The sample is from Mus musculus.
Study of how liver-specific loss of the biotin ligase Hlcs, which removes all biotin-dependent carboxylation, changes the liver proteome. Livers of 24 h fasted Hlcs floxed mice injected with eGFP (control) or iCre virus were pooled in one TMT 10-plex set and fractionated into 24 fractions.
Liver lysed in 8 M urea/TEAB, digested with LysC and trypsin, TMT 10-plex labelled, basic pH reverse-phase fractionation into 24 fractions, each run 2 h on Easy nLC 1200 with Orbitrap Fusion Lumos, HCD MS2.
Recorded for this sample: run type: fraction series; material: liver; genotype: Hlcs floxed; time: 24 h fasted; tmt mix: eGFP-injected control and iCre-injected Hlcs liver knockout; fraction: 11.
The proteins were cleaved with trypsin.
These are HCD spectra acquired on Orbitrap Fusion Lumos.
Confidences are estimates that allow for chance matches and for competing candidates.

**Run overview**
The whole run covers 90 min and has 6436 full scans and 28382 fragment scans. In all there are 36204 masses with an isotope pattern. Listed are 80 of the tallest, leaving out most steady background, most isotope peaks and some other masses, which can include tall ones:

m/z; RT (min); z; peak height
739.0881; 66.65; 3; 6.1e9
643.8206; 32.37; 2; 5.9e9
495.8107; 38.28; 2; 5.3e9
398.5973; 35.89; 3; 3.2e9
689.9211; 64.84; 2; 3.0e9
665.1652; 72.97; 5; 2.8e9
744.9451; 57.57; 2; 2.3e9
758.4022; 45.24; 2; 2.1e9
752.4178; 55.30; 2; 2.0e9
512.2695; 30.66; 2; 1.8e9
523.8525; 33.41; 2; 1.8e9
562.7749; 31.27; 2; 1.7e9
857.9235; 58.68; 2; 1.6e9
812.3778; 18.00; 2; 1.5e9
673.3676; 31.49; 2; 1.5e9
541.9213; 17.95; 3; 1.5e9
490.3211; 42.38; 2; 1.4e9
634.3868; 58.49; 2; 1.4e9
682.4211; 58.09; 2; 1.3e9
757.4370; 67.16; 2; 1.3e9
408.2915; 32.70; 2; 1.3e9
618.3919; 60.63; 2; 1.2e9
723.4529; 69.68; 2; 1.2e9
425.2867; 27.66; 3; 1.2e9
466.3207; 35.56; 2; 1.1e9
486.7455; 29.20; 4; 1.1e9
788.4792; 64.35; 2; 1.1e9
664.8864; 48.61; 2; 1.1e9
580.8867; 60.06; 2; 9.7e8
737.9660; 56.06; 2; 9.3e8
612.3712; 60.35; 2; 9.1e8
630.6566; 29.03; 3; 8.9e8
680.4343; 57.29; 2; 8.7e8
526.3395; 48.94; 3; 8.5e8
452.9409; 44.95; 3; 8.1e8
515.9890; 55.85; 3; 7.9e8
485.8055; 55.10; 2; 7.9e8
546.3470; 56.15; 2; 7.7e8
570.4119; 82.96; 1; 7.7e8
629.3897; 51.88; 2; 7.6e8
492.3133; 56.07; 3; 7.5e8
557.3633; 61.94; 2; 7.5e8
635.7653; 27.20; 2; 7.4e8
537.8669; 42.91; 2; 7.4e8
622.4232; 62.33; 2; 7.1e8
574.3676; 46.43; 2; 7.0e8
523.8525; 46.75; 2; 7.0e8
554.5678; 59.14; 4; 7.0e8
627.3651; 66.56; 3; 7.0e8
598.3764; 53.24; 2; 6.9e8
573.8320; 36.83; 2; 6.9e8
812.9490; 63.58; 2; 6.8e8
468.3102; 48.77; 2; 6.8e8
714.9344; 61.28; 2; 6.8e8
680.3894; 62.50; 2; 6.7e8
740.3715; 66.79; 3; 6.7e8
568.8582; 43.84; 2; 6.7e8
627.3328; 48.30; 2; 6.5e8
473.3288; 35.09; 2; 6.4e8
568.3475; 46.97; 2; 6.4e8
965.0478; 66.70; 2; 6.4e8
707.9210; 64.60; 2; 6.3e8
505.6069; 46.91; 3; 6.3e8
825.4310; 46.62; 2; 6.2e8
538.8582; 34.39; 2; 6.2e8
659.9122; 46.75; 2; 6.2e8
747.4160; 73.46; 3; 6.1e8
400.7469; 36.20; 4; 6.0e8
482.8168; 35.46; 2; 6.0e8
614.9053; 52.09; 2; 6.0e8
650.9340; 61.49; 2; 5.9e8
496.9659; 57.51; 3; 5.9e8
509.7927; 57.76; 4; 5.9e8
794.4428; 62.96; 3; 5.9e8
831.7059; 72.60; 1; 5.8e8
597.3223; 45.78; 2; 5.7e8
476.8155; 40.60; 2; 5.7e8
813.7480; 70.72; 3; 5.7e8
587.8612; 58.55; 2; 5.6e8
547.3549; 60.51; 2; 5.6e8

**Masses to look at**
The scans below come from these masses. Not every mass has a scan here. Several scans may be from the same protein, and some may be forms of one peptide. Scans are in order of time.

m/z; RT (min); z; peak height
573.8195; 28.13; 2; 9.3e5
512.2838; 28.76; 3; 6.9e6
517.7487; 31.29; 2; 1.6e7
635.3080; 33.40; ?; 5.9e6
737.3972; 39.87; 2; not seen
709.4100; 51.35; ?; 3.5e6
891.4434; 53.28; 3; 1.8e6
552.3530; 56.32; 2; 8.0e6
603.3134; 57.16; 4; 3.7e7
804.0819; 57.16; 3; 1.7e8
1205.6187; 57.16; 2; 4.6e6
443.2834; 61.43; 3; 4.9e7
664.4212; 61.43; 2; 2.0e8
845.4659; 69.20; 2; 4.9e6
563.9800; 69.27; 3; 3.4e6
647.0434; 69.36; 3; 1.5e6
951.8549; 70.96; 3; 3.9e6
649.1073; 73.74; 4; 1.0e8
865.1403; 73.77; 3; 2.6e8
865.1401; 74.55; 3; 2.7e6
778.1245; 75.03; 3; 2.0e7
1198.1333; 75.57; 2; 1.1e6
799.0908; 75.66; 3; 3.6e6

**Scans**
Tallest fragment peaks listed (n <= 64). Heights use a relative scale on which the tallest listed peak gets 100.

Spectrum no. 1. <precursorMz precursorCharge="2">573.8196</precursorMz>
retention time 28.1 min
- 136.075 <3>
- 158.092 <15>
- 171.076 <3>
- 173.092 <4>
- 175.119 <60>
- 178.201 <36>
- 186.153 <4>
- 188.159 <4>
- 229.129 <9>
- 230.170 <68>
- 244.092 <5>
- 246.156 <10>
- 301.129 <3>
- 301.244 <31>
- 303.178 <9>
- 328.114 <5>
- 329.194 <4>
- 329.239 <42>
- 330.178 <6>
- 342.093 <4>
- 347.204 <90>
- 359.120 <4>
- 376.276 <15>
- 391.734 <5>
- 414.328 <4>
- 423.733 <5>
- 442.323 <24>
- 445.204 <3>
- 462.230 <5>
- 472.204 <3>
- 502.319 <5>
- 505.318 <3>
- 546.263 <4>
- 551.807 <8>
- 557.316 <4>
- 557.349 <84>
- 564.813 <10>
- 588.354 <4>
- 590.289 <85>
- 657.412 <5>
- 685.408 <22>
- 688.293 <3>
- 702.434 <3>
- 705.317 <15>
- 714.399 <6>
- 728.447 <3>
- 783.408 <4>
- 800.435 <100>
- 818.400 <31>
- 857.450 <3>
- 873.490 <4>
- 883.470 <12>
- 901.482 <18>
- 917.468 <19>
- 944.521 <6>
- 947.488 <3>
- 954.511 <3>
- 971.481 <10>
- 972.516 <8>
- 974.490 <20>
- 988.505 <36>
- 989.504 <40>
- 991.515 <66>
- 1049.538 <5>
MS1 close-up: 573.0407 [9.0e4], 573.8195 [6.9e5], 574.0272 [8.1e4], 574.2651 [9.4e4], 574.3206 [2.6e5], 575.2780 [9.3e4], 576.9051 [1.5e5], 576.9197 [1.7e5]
Fragment ions:
- y1, 175.119
- y2, 246.156
- y3, 347.204
- y4, 462.230
- y5, 590.289
- y6, 705.317
- y7, 818.400
- b1, 329.239
- b2, 442.323
- b3, 557.349
- b4, 685.408
- b5, 800.435
- b6, 901.482
- b7, 972.516
- y1-NH3, 158.092
- y2-NH3, 229.129
- y3-H2O, 329.194
- y3-NH3, 330.178
- y4-NH3, 445.204
- y6-NH3, 688.293
- b5-NH3, 783.408
- b6-H2O, 883.470
- b7-H2O, 954.511
- a1, 301.244
- a2, 414.328
- a4, 657.412
- a6, 873.490
- a7, 944.521
- parent-H2O++, 564.813
- int. TA, 173.092
- int. DQ, 244.092
- int. DQD, 359.120
- int. IDQD, 472.204
- cleaved tag, 230.170
Peptide call: [TMT6plex]-VIDQDTAR
Probability correct: 0.99
From: Cell surface hyaluronidase (Cemip2, Q5FWI3)

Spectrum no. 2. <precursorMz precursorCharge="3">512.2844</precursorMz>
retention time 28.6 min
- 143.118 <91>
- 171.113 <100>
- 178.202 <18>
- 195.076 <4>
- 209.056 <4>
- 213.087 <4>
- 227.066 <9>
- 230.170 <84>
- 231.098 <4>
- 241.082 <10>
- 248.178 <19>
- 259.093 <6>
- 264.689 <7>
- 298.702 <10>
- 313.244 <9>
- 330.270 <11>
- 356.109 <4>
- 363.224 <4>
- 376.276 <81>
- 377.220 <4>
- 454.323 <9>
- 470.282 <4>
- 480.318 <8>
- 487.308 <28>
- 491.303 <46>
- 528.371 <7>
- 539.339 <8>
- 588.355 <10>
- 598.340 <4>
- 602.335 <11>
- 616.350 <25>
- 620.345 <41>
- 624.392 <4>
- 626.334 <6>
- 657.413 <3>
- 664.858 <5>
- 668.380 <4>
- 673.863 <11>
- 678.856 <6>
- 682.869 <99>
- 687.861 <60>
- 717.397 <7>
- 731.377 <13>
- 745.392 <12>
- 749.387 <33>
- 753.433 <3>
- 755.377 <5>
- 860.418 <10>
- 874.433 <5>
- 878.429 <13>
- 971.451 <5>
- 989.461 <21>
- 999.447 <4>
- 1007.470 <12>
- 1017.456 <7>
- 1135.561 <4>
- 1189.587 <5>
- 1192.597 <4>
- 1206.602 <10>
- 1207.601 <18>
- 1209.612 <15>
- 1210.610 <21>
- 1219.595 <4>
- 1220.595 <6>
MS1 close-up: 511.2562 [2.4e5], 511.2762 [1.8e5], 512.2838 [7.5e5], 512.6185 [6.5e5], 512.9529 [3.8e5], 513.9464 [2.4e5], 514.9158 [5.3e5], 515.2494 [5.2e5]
Fragment ions:
- y1, 376.276
- y2, 491.303
- b2, 259.093
- b3, 616.350
- b4, 731.377
- b2-H2O, 241.082
- b3-H2O, 598.340
- a2, 231.098
- a3, 588.355
- cleaved tag, 230.170
Peptide call: EEK[TMT6plex]DAELDK[TMT6plex]
Probability correct: 0.70
Alternatives: EEK[TMT6plex]DALEDK[TMT6plex], 0.25
From: Coiled-coil domain-containing protein 9 (Ccdc9, Q8VC31), if the peptide is right

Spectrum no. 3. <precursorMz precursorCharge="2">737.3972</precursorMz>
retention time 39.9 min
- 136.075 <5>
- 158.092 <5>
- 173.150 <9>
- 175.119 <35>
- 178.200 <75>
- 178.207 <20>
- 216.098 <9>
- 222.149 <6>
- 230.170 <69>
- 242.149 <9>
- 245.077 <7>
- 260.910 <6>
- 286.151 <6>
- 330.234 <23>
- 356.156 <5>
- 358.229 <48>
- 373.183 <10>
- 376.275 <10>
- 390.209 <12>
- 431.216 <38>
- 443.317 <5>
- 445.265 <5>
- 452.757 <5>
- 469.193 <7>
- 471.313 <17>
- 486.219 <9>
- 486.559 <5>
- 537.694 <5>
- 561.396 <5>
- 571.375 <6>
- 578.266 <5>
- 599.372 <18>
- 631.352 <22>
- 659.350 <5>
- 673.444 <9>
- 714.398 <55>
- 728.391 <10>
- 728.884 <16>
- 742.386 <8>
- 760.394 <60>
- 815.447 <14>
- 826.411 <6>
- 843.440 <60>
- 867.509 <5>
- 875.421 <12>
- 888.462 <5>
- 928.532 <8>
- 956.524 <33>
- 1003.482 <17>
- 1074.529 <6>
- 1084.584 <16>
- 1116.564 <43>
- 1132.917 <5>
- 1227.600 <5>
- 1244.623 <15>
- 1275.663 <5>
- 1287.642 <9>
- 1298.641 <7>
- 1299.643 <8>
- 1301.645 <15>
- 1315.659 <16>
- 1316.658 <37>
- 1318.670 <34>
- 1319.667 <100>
Fragment ions:
- y1, 175.119
- y3, 390.209
- y5, 631.352
- y6, 760.394
- y7, 875.421
- y8, 1003.482
- y9, 1116.564
- b1, 358.229
- b2, 471.313
- b3, 599.372
- b4, 714.398
- b5, 843.440
- b6, 956.524
- b7, 1084.584
- y1-NH3, 158.092
- y2-NH3, 286.151
- y3-NH3, 373.183
- y6-H2O, 742.386
- b5-NH3, 826.411
- a1, 330.234
- a2, 443.317
- a3, 571.375
- a5, 815.447
- a6, 928.532
- parent-H2O++, 728.391
- parent-NH3++, 728.884
- int. QS, 216.098
- int. LQ, 242.149
- int. DE, 245.077
- int. LQDE, 486.219
- cleaved tag, 230.170
Peptide call: [TMT6plex]-QLQDELQSQR
Probability correct: 0.99
From: Ankycorbin (Rai14, Q9EP71)

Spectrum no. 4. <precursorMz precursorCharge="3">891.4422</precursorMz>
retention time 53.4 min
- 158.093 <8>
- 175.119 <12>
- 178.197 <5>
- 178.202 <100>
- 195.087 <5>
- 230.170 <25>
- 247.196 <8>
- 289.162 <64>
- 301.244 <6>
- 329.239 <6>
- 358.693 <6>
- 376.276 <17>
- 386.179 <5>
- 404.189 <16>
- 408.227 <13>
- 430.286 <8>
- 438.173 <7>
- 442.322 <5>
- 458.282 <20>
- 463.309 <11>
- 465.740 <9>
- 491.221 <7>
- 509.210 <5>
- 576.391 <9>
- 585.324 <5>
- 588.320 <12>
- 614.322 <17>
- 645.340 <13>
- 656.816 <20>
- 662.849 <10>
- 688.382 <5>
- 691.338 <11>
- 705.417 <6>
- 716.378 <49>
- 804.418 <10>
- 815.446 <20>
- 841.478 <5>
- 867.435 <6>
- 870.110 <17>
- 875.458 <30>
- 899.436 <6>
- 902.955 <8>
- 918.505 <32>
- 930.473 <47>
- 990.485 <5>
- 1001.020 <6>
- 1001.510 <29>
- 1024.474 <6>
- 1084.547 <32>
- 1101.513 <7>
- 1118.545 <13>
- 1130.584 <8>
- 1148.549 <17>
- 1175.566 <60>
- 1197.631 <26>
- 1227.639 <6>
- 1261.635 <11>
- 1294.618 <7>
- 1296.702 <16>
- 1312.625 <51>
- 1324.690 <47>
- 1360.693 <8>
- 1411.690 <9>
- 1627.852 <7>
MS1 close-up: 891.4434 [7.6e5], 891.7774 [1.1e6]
Fragment ions:
- y1, 175.119
- y3, 289.162
- y4, 404.189
- y5, 491.221
- y7, 691.338
- y8, 804.418
- y9, 875.458
- y10, 990.485
- y11, 1118.545
- y12, 1175.566
- y13, 1312.625
- y13++, 656.816
- y14, 1411.690
- b4, 588.320
- b5, 645.340
- b6, 716.378
- b7, 815.446
- b8, 930.473
- b9, 1001.510
- b10, 1148.549
- b11, 1261.635
- b12, 1360.693
- b16++, 899.436
- y1-NH3, 158.093
- y4-H2O, 386.179
- y11-NH3, 1101.513
- y13-H2O, 1294.618
- b10-CH4SO, 1084.547
- b11-CH4SO, 1197.631
- b12-CH4SO, 1296.702
- a6, 688.382
- parent-CH4SO+++, 870.110
- int. HG, 195.087
- int. HGQD, 438.173
- cleaved tag, 230.170
Peptide call: [TMT6plex]-GTAEGAVDAM[Oxidation]LVHGQDAITVSN[Deamidated]GGR
Probability correct: 0.99
From: ER membrane protein complex subunit 1 (Emc1, Q8C7X2)

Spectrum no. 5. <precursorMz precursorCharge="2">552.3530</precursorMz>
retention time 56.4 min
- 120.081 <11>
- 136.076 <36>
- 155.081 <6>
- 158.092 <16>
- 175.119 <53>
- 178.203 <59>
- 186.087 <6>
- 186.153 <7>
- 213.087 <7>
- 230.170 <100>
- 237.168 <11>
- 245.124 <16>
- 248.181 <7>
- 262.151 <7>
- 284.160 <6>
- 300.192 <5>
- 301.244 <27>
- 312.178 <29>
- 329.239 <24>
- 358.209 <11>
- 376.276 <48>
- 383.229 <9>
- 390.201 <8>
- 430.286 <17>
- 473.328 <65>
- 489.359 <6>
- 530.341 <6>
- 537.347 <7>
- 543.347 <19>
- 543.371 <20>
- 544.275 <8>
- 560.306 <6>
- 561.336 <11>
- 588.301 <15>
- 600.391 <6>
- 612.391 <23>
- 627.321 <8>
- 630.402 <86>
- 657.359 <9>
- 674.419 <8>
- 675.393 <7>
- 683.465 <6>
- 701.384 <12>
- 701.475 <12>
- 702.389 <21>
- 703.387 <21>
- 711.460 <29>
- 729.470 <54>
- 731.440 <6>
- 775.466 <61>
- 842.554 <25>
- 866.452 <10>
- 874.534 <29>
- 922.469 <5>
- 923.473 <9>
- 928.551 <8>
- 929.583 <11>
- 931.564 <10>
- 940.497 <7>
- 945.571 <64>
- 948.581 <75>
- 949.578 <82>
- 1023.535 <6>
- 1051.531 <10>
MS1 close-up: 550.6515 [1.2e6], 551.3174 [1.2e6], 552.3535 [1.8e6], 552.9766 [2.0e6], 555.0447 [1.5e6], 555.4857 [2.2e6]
Fragment ions:
- y1, 175.119
- y2, 262.151
- y5, 561.336
- y6, 674.419
- y7, 775.466
- b1, 329.239
- b2, 430.286
- b3, 543.371
- b4, 630.402
- b5, 729.470
- b6, 842.554
- b7, 929.583
- y1-NH3, 158.092
- y2-NH3, 245.124
- y3-NH3, 358.209
- b4-H2O, 612.391
- b5-H2O, 711.460
- a1, 301.244
- a5, 701.475
- parent-H2O++, 543.347
- int. LSV, 300.192
- cleaved tag, 230.170
Peptide call: [TMT6plex]-VTLSVLSR
Probability correct: 0.99
From: Pirin (Pir, Q9D711)

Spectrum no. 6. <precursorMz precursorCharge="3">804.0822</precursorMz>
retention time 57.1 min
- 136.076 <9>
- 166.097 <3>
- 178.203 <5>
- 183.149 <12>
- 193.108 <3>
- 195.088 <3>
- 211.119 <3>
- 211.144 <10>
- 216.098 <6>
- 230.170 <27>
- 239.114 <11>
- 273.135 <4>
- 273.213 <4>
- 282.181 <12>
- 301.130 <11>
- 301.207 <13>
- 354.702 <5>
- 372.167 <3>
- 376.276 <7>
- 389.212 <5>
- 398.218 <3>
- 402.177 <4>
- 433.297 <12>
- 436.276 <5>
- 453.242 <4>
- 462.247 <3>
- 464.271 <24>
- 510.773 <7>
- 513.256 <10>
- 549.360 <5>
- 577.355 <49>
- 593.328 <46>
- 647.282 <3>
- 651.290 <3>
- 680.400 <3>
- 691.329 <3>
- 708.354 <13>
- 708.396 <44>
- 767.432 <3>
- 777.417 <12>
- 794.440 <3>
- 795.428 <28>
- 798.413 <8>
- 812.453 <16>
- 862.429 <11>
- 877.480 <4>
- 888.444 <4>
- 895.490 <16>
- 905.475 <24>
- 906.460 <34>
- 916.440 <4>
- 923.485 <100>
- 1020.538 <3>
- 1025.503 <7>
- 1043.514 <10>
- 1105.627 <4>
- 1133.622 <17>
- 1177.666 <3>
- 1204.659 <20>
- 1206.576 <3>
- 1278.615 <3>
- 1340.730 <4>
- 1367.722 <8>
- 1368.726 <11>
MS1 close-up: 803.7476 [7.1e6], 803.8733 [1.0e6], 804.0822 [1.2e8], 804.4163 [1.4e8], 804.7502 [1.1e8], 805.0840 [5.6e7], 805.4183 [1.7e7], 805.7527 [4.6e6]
Fragment ions:
- y1, 376.276
- y2, 433.297
- y3, 593.328
- y4, 708.354
- y6, 906.460
- y7, 1043.514
- y8, 1206.576
- b1, 301.207
- b2, 464.271
- b3, 577.355
- b4, 708.396
- b5, 795.428
- b6, 923.485
- b7, 1020.538
- b8, 1133.622
- b9, 1204.659
- b10, 1367.722
- y4-NH3, 691.329
- y6-H2O, 888.444
- y7-H2O, 1025.503
- y7-H2O++, 513.256
- b5-H2O, 777.417
- b6-H2O, 905.475
- a1, 273.213
- a2, 436.276
- a3, 549.360
- a4, 680.400
- a5, 767.432
- a6, 895.490
- a8, 1105.627
- parent-NH3+++, 798.413
- int. PL-CO, 183.149
- int. HT-CO, 211.119
- int. PL, 211.144
- int. SQ, 216.098
- int. HT, 239.114
- int. YH-CO, 273.135
- int. PLA, 282.181
- int. YH, 301.130
- int. AYH, 372.167
- int. YHT, 402.177
- Y immonium, 136.076
- cleaved tag, 230.170
- b10 iso1, 1368.726
Peptide call: [TMT6plex]-AYLMSQPLAYHTPDC[Carbamidomethyl]GK[TMT6plex]
Probability correct: 0.99
From: Betaine--homocysteine S-methyltransferase 1 (Bhmt, O35490)

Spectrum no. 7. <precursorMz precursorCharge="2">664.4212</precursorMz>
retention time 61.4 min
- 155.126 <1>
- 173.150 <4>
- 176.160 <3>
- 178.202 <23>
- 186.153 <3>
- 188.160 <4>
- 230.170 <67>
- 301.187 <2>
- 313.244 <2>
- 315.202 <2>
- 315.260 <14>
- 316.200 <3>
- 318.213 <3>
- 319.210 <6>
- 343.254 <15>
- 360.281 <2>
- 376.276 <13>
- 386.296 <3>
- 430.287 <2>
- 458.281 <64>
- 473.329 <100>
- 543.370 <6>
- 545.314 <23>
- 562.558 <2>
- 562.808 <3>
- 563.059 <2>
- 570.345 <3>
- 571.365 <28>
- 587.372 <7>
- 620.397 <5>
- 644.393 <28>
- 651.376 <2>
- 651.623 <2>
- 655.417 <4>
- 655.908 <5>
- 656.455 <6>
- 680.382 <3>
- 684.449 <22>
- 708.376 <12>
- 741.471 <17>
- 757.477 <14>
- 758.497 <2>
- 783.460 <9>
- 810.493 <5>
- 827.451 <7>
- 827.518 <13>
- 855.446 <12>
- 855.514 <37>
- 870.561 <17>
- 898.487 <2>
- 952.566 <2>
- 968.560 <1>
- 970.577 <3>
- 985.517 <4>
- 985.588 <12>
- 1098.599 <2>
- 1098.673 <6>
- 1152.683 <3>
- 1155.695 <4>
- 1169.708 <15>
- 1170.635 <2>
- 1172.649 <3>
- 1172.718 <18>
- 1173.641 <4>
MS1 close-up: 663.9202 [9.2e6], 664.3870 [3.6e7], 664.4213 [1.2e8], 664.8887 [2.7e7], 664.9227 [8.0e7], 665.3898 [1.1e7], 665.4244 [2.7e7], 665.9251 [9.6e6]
Fragment ions:
- y1, 376.276
- y2, 473.329
- y3, 587.372
- y4, 644.393
- y5, 757.477
- y6, 870.561
- y7, 985.588
- b1, 343.254
- b2, 458.281
- b3, 571.365
- b4, 684.449
- b5, 741.471
- b6, 855.514
- b7, 952.566
- y3-NH3, 570.345
- y7-NH3, 968.560
- a1, 315.260
- a2, 430.287
- a3, 543.370
- a4, 656.455
- a6, 827.518
- parent-H2O++, 655.417
- parent-NH3++, 655.908
- cleaved tag, 230.170
Peptide call: [TMT6plex]-LDLLGNPK[TMT6plex]
Probability correct: 0.99
From: Carboxylesterase 1D (Ces1d, Q8VCT4)

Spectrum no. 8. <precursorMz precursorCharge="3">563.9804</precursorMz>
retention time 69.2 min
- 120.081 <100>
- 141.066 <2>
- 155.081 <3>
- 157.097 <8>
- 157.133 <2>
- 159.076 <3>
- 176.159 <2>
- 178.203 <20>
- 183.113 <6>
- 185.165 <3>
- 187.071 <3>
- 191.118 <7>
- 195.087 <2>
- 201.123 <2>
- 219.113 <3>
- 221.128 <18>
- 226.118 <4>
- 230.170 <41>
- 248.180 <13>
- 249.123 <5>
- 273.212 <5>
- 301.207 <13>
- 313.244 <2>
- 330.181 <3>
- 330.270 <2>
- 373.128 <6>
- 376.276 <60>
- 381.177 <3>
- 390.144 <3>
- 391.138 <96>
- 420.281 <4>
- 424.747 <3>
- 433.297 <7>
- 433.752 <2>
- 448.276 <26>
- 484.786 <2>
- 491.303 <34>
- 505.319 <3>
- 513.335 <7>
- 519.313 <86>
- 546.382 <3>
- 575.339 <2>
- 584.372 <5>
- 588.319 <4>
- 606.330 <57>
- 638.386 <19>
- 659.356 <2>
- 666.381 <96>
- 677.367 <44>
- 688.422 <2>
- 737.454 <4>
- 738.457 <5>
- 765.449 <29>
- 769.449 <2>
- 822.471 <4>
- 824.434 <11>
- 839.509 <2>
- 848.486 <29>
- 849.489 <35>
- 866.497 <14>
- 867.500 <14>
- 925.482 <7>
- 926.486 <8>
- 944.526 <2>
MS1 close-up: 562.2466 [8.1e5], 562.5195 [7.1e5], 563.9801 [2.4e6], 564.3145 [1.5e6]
Fragment ions:
- y1, 376.276
- y2, 491.303
- y3, 606.330
- y4, 677.367
- y5, 824.434
- y6, 925.482
- b1, 301.207
- b2, 448.276
- b3, 519.313
- b4, 666.381
- b5, 765.449
- b6, 866.497
- y3-H2O, 588.319
- y4-H2O, 659.356
- y4-H2O++, 330.181
- b6-H2O, 848.486
- a1, 273.212
- a2, 420.281
- a4, 638.386
- a5, 737.454
- int. AD-CO, 159.076
- int. VT-H2O, 183.113
- int. AD, 187.071
- int. FA-CO, 191.118
- int. VT, 201.123
- int. FA, 219.113
- int. TF-CO, 221.128
- int. TF, 249.123
- F immonium, 120.081
- cleaved tag, 230.170
- b6 iso1, 867.500
- y6 iso1, 926.486
Peptide call: [TMT6plex]-AFAFVTFADDK[TMT6plex]
Probability correct: 0.99
From: TAR DNA-binding protein 43 (Tardbp, Q921F2)

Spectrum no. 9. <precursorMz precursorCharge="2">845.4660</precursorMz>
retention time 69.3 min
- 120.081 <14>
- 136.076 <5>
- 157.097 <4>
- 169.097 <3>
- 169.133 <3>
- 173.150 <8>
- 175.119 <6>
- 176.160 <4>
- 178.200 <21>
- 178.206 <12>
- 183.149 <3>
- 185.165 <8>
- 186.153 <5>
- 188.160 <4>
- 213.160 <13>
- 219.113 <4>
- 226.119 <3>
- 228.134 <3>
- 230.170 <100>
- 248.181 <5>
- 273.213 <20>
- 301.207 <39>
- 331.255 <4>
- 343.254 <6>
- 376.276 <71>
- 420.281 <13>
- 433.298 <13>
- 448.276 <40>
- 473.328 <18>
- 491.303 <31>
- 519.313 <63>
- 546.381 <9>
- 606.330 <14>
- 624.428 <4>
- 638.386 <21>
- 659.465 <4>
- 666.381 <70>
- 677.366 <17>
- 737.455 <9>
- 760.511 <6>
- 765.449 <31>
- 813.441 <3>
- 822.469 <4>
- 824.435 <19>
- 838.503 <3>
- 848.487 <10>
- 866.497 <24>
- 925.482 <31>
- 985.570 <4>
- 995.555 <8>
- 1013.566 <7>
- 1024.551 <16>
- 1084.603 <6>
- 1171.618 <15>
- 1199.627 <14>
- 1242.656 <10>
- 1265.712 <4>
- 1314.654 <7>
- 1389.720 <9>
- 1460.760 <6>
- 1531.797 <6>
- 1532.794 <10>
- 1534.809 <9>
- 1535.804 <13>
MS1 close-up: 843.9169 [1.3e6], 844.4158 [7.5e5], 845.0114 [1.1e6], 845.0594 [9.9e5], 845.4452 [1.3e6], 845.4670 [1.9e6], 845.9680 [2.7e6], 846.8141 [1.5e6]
Same neutral mass as scan 8, at another charge and at about the same time. Shared peaks include that scan's b5, b6, y1, y2, y3, y4, y5 and y6.
Fragment ions:
- y1, 376.276
- y2, 491.303
- y3, 606.330
- y4, 677.366
- y5, 824.435
- y6, 925.482
- y7, 1024.551
- y8, 1171.618
- y9, 1242.656
- y10, 1389.720
- b1, 301.207
- b2, 448.276
- b3, 519.313
- b4, 666.381
- b5, 765.449
- b6, 866.497
- b7, 1013.566
- b8, 1084.603
- b9, 1199.627
- b10, 1314.654
- b6-H2O, 848.487
- b7-H2O, 995.555
- a1, 273.213
- a2, 420.281
- a4, 638.386
- a5, 737.455
- a6, 838.503
- a7, 985.570
- int. FA, 219.113
- F immonium, 120.081
- cleaved tag, 230.170
Peptide call: [TMT6plex]-AFAFVTFADDK[TMT6plex]
Probability correct: 0.99
From: TAR DNA-binding protein 43 (Tardbp, Q921F2)

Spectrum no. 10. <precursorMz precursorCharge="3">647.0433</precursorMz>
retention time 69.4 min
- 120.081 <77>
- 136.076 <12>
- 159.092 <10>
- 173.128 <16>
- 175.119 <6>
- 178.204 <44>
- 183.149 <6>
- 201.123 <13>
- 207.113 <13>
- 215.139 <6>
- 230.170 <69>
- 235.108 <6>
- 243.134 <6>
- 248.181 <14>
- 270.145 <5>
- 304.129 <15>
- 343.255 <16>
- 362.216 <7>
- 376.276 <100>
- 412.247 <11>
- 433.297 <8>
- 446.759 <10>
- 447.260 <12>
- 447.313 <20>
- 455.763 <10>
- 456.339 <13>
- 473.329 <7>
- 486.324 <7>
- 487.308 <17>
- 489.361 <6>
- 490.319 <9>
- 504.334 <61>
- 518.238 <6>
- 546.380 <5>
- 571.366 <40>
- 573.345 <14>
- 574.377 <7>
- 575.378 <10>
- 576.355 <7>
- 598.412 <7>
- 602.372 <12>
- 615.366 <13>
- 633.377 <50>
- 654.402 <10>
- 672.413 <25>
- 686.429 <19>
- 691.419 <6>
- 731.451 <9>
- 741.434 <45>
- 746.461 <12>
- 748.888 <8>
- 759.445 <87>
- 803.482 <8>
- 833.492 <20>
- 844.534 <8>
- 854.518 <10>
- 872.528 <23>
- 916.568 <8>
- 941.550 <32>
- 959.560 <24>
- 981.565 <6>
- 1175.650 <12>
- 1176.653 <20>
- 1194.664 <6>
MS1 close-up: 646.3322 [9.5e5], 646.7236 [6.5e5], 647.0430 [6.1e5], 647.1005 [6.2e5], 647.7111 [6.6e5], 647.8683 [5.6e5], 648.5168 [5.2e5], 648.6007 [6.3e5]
Fragment ions:
- y1, 376.276
- y2, 504.334
- y3, 633.377
- y4, 746.461
- y5, 833.492
- b1, 343.255
- b2, 456.339
- b3, 571.366
- b4, 672.413
- b5, 759.445
- b6, 872.528
- b7, 959.560
- y2-H2O, 486.324
- y2-NH3, 487.308
- y3-H2O, 615.366
- b4-H2O, 654.402
- b5-H2O, 741.434
- b6-H2O, 854.518
- b7-H2O, 941.550
- b9-H2O, 1175.650
- a5, 731.451
- a6, 844.534
- int. SI-CO, 173.128
- int. SI, 201.123
- int. SF-CO, 207.113
- int. LE-CO, 215.139
- int. SF, 235.108
- int. LE, 243.134
- F immonium, 120.081
- cleaved tag, 230.170
Peptide call: [TMT6plex]-LLDTSISFSLEQK[TMT6plex]
Probability correct: 0.99
From: ER membrane protein complex subunit 1 (Emc1, Q8C7X2)

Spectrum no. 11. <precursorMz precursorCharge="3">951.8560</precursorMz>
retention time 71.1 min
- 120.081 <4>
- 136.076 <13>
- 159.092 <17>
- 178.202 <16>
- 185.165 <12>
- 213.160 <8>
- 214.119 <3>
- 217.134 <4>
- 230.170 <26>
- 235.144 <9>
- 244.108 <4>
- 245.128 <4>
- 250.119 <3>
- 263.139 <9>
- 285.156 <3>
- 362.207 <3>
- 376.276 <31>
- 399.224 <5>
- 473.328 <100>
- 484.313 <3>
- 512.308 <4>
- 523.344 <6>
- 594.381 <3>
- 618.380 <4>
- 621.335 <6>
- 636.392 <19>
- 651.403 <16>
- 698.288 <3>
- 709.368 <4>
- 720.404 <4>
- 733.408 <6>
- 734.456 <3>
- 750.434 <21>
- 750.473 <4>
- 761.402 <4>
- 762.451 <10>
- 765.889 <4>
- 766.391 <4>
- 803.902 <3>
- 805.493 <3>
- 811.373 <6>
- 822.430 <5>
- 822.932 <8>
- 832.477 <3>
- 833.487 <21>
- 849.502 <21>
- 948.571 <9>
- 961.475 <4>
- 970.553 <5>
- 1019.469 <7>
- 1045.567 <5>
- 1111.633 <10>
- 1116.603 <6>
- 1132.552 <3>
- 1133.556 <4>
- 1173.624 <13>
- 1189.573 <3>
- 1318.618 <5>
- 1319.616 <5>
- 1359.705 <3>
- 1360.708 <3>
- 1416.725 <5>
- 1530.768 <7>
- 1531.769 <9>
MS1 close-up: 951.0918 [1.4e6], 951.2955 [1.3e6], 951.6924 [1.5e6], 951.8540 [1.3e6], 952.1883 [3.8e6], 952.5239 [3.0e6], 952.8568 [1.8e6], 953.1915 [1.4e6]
Fragment ions:
- y1, 376.276
- y2, 473.328
- y3, 636.392
- y4, 750.434
- y5, 849.502
- y6, 948.571
- y7, 1111.633
- b2, 213.160
- b4, 399.224
- b5, 512.308
- b7, 762.451
- b8, 833.487
- b10, 1045.567
- b11, 1116.603
- b12, 1173.624
- b13, 1359.705
- b14, 1416.725
- b15, 1530.768
- b15++, 765.889
- b16++, 822.430
- y3-H2O, 618.380
- y4-NH3, 733.408
- y5-NH3, 832.477
- a2, 185.165
- a5, 484.313
- a7, 734.456
- a8, 805.493
- int. VN, 214.119
- int. VY-CO, 235.144
- int. GW, 244.108
- int. VY, 263.139
- int. GNL, 285.156
- int. VYV, 362.207
- Y immonium, 136.076
- W immonium, 159.092
- cleaved tag, 230.170
- b15++ iso1, 766.391
- b16++ iso1, 822.932
- b13 iso1, 1360.708
- b15 iso1, 1531.769
Peptide call: LVEGILHAPDAGWGNLVYVVNYPK[TMT6plex]
Probability correct: 0.99
From: TAR DNA-binding protein 43 (Tardbp, Q921F2)

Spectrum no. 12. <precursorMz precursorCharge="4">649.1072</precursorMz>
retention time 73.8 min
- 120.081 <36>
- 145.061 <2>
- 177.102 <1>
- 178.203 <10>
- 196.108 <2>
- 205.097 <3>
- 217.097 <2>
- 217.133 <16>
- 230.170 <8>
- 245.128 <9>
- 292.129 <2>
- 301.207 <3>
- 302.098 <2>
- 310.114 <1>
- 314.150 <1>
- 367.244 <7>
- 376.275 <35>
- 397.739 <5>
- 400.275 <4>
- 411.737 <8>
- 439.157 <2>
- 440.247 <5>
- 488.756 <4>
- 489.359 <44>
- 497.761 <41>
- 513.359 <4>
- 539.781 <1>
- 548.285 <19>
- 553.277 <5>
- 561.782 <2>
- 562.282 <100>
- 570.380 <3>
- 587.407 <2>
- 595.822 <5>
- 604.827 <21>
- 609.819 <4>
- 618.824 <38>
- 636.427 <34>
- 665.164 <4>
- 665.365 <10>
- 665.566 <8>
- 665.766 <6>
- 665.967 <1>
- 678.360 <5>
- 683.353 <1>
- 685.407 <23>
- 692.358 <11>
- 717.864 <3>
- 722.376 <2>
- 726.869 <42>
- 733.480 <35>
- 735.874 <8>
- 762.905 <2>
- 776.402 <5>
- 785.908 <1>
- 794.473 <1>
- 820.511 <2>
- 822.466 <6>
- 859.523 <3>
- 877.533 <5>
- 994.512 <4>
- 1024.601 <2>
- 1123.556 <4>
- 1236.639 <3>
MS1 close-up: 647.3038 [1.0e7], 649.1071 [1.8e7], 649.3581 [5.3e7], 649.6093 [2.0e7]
Fragment ions:
- y1, 376.275
- y2, 489.359
- y3, 636.427
- y4, 733.480
- y4++, 367.244
- y5, 820.511
- y6, 877.533
- y7, 1024.601
- b1, 301.207
- b2, 400.275
- b3, 513.359
- b4, 570.380
- b5, 685.407
- b6, 822.466
- b6++, 411.737
- b7++, 440.247
- b8, 994.512
- b8++, 497.761
- b9, 1123.556
- b9++, 562.282
- b10, 1236.639
- b10++, 618.824
- b11++, 692.358
- b12++, 735.874
- y6-H2O, 859.523
- b8-H2O++, 488.756
- b9-H2O++, 553.277
- b10-H2O++, 609.819
- b11-H2O++, 683.353
- b12-H2O++, 726.869
- b13-H2O++, 776.402
- a6, 794.473
- int. GS, 145.061
- int. FG-CO, 177.102
- int. FG, 205.097
- int. PF-CO, 217.133
- int. PF, 245.128
- int. FGS, 292.129
- int. GDE, 302.098
- int. GDH, 310.114
- int. HGDE, 439.157
- F immonium, 120.081
- cleaved tag, 230.170
Peptide call: [TMT6plex]-AVIGDHGDEIFSVFGSPFLK[TMT6plex]
Probability correct: 0.99
From: Carboxylesterase 1D (Ces1d, Q8VCT4)

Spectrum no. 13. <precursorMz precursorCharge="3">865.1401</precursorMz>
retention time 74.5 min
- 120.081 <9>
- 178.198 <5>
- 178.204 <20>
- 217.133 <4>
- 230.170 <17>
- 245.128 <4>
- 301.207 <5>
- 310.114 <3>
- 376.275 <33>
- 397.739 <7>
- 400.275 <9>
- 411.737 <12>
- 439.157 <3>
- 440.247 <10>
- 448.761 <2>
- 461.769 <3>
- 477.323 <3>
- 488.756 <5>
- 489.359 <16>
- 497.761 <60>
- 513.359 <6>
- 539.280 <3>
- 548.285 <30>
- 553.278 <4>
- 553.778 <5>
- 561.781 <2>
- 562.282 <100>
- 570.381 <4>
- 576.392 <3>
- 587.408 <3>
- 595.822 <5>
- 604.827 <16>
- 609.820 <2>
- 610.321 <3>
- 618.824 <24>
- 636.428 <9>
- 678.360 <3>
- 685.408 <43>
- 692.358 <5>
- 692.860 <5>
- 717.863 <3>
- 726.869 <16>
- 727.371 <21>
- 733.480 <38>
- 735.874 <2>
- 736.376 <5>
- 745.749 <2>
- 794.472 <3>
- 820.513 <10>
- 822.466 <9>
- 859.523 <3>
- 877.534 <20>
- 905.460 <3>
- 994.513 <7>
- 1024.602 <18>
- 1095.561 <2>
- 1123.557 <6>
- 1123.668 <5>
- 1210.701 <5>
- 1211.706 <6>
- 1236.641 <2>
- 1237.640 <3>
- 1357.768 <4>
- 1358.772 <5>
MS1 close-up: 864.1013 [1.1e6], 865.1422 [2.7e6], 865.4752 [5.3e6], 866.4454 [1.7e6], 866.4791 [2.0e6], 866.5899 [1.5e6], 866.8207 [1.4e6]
Same neutral mass as scan 12, at another charge. Shared peaks include scan 12's b12++, y1, y2, y3, y4, y5, y6 and y7.
Fragment ions:
- y1, 376.275
- y2, 489.359
- y3, 636.428
- y4, 733.480
- y5, 820.513
- y6, 877.534
- y7, 1024.602
- y8, 1123.668
- y9, 1210.701
- y10, 1357.768
- b1, 301.207
- b2, 400.275
- b3, 513.359
- b4, 570.381
- b5, 685.408
- b6, 822.466
- b6++, 411.737
- b7++, 440.247
- b8, 994.513
- b8++, 497.761
- b9, 1123.557
- b9++, 562.282
- b10, 1236.641
- b10++, 618.824
- b11++, 692.358
- b12++, 735.874
- y6-H2O, 859.523
- b8-H2O++, 488.756
- b9-H2O++, 553.278
- b10-H2O++, 609.820
- b12-H2O++, 726.869
- a6, 794.472
- a9, 1095.561
- int. PF-CO, 217.133
- int. PF, 245.128
- int. GDH, 310.114
- int. HGDE, 439.157
- F immonium, 120.081
- cleaved tag, 230.170
- b9-H2O++ iso1, 553.778
- b10-H2O++ iso1, 610.321
- b11++ iso1, 692.860
- b12-H2O++ iso1, 727.371
- y9 iso1, 1211.706
- b10 iso1, 1237.640
- y10 iso1, 1358.772
Peptide call: [TMT6plex]-AVIGDHGDEIFSVFGSPFLK[TMT6plex]
Probability correct: 0.99
From: Carboxylesterase 1D (Ces1d, Q8VCT4)

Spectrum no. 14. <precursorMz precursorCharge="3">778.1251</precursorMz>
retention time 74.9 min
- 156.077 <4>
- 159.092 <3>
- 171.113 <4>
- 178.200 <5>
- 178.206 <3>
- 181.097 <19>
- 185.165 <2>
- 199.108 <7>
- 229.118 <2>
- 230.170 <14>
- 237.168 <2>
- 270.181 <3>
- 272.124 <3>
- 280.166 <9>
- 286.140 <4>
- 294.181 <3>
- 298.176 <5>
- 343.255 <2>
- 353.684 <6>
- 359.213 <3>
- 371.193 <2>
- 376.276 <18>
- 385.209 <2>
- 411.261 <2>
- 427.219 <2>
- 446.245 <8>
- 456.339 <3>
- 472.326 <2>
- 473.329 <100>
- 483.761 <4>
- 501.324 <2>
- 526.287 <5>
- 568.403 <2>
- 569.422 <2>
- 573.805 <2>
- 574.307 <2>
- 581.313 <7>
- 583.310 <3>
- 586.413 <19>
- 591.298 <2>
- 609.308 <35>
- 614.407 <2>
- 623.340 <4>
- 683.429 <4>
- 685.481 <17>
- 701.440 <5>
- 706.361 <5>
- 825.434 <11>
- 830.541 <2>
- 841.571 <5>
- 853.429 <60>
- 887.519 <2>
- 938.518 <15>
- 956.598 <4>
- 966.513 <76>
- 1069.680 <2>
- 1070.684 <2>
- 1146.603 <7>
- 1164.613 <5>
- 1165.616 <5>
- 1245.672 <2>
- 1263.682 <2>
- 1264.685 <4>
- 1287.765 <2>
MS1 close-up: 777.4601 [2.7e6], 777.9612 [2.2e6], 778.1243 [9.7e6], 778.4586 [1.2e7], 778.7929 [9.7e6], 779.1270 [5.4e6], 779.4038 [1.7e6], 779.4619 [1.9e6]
Fragment ions:
- y1, 376.276
- y2, 473.329
- y2++, 237.168
- y3, 586.413
- y4, 685.481
- y6, 841.571
- y7, 956.598
- y8, 1069.680
- b1, 359.213
- b2, 446.245
- b3, 609.308
- b4, 706.361
- b5, 853.429
- b6, 966.513
- b8, 1164.613
- b9, 1263.682
- y3-H2O, 568.403
- b3-H2O, 591.298
- b8-H2O, 1146.603
- b9-H2O, 1245.672
- a3, 581.313
- a5, 825.434
- a6, 938.518
- int. PT-CO, 171.113
- int. PT-H2O, 181.097
- int. PT, 199.108
- int. ID, 229.118
- int. DGV, 272.124
- int. PTV-H2O, 280.166
- int. IDG, 286.140
- int. PTV, 298.176
- int. DGVV, 371.193
- int. VIDG, 385.209
- int. LPTV, 411.261
- int. PTVID, 526.287
- int. PTVIDG, 583.310
- cleaved tag, 230.170
- y8 iso1, 1070.684
- b8 iso1, 1165.616
Peptide call: [TMT6plex]-ESYPFLPTVIDGVVLPK[TMT6plex]
Probability correct: 0.99
From: Carboxylesterase 1D (Ces1d, Q8VCT4)

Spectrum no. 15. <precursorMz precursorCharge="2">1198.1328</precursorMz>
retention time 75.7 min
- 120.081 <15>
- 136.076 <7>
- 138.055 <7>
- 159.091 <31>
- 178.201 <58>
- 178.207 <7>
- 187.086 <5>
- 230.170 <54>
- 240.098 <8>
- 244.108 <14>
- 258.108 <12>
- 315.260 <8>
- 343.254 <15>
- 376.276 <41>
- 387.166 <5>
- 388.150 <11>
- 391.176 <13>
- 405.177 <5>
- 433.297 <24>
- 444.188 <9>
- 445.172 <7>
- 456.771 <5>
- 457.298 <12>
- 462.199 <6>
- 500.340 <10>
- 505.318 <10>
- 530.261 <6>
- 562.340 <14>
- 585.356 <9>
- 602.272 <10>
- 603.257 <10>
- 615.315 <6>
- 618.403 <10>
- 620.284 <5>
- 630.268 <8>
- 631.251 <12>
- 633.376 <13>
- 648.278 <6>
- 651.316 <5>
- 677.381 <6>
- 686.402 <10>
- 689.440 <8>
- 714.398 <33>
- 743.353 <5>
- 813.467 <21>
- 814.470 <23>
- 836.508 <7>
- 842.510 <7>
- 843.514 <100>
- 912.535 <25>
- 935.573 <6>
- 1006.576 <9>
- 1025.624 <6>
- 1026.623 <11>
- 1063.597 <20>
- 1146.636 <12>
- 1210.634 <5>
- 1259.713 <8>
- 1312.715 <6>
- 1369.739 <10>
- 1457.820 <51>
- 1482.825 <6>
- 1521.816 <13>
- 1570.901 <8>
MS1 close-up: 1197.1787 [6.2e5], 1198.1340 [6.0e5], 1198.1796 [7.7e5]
Fragment ions:
- y1, 376.276
- y2, 433.297
- y3, 562.340
- y4, 633.376
- y6, 843.514
- y7, 1006.576
- y8, 1063.597
- y9, 1210.634
- y12, 1521.816
- b2, 258.108
- b3, 405.177
- b4, 462.199
- b5, 648.278
- y9-CH4SO, 1146.636
- y10-CH4SO, 1259.713
- y12-CH4SO, 1457.820
- y13-CH4SO, 1570.901
- b2-H2O, 240.098
- b3-H2O, 387.166
- b3-NH3, 388.150
- b4-H2O, 444.188
- b4-NH3, 445.172
- b5-H2O, 630.268
- b5-NH3, 631.251
- b6-H2O, 743.353
- a5, 620.284
- int. GW, 244.108
- int. FGW, 391.176
- F immonium, 120.081
- Y immonium, 136.076
- W immonium, 159.091
- cleaved tag, 230.170
Peptide call: QEFGWIIPTLM[Oxidation]GYPLAEGK[TMT6plex]
Probability correct: 0.99
From: Carboxylesterase 1D (Ces1d, Q8VCT4)

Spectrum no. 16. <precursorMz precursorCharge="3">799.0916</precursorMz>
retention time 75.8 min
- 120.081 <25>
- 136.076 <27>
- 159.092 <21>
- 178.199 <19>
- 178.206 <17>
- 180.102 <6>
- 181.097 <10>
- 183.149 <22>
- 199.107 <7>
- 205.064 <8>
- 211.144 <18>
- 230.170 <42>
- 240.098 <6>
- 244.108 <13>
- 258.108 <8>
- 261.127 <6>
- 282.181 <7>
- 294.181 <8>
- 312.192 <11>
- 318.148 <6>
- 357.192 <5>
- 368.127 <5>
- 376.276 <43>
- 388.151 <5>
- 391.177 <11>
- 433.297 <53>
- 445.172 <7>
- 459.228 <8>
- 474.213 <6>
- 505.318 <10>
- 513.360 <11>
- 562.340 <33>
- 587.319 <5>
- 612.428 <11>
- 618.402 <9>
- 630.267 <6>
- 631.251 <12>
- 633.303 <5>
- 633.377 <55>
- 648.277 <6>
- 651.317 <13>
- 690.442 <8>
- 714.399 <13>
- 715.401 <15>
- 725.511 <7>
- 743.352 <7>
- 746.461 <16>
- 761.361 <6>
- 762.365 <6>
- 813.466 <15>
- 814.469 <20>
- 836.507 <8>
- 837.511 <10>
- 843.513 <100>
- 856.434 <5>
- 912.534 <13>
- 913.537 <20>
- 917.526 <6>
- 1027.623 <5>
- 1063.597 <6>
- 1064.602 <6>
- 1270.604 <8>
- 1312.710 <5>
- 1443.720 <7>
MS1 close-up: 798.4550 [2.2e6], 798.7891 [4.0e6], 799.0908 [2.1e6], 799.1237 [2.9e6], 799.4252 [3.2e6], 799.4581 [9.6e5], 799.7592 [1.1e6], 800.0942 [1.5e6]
The same neutral mass as scan 15, in a different charge state and at about the same time. The peaks in common include that scan's b2, b5, y1, y2, y3, y4, y6 and y8.
Fragment ions:
- y1, 376.276
- y2, 433.297
- y3, 562.340
- y4, 633.377
- y5, 746.461
- y6, 843.513
- y8, 1063.597
- b2, 258.108
- b5, 648.277
- b6, 761.361
- b2-H2O, 240.098
- b3-NH3, 388.151
- b4-NH3, 445.172
- b5-H2O, 630.267
- b5-NH3, 631.251
- b6-H2O, 743.352
- b7-H2O, 856.434
- int. PT-H2O, 181.097
- int. IP-CO, 183.149
- int. PT, 199.107
- int. M[Oxidation]G, 205.064
- int. IP, 211.144
- int. GW, 244.108
- int. LM[Oxidation], 261.127
- int. PLA, 282.181
- int. IPT-H2O, 294.181
- int. IPT, 312.192
- int. LM[Oxidation]G, 318.148
- int. GWI, 357.192
- int. M[Oxidation]GY, 368.127
- int. FGW, 391.177
- int. PTLM[Oxidation], 459.228
- F immonium, 120.081
- Y immonium, 136.076
- W immonium, 159.092
- cleaved tag, 230.170
- y8 iso1, 1064.602
Peptide call: QEFGWIIPTLM[Oxidation]GYPLAEGK[TMT6plex]
Probability correct: 0.95
From: Carboxylesterase 1D (Ces1d, Q8VCT4)

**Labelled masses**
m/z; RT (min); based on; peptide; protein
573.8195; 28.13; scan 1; [TMT6plex]-VIDQDTAR; Cemip2
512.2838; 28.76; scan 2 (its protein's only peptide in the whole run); EEK[TMT6plex]DAELDK[TMT6plex] (uncertain); Ccdc9, if the peptide is right (rests on one peptide)
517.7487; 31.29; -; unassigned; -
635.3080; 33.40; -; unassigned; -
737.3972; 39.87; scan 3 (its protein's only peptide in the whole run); [TMT6plex]-QLQDELQSQR; Rai14 (rests on one peptide)
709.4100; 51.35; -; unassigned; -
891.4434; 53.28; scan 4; [TMT6plex]-GTAEGAVDAM[Oxidation]LVHGQDAITVSN[Deamidated]GGR; Emc1
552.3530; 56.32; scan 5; [TMT6plex]-VTLSVLSR; Pir
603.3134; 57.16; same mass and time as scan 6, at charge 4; [TMT6plex]-AYLMSQPLAYHTPDC[Carbamidomethyl]GK[TMT6plex]; Bhmt
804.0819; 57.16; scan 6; [TMT6plex]-AYLMSQPLAYHTPDC[Carbamidomethyl]GK[TMT6plex]; Bhmt
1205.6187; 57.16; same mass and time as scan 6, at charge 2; [TMT6plex]-AYLMSQPLAYHTPDC[Carbamidomethyl]GK[TMT6plex]; Bhmt
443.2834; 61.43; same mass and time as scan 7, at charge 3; [TMT6plex]-LDLLGNPK[TMT6plex]; Ces1d
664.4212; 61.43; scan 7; [TMT6plex]-LDLLGNPK[TMT6plex]; Ces1d
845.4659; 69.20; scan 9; [TMT6plex]-AFAFVTFADDK[TMT6plex]; Tardbp
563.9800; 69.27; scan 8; [TMT6plex]-AFAFVTFADDK[TMT6plex]; Tardbp
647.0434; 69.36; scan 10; [TMT6plex]-LLDTSISFSLEQK[TMT6plex]; Emc1
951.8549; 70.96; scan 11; LVEGILHAPDAGWGNLVYVVNYPK[TMT6plex]; Tardbp
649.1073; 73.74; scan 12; [TMT6plex]-AVIGDHGDEIFSVFGSPFLK[TMT6plex]; Ces1d
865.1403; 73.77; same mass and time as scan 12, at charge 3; [TMT6plex]-AVIGDHGDEIFSVFGSPFLK[TMT6plex]; Ces1d
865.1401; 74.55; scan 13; [TMT6plex]-AVIGDHGDEIFSVFGSPFLK[TMT6plex]; Ces1d
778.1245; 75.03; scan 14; [TMT6plex]-ESYPFLPTVIDGVVLPK[TMT6plex]; Ces1d
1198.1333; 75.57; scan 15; QEFGWIIPTLM[Oxidation]GYPLAEGK[TMT6plex]; Ces1d
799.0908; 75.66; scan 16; QEFGWIIPTLM[Oxidation]GYPLAEGK[TMT6plex]; Ces1d

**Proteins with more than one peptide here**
- Scans 4 and 10: 2 peptides of ER membrane protein complex subunit 1 (Emc1, Q8C7X2). These scans cover residues 82-106 and 387-399 of its 997 residues.
- Scans 7, 12, 13, 14, 15 and 16: 4 peptides of Carboxylesterase 1D (Ces1d, Q8VCT4). These scans cover residues 305-329, 352-370 and 461-480 of its 565 residues.
- Scans 8, 9 and 11: 2 peptides of TAR DNA-binding protein 43 (Tardbp, Q921F2). These scans cover residues 56-79 and 228-238 of its 414 residues.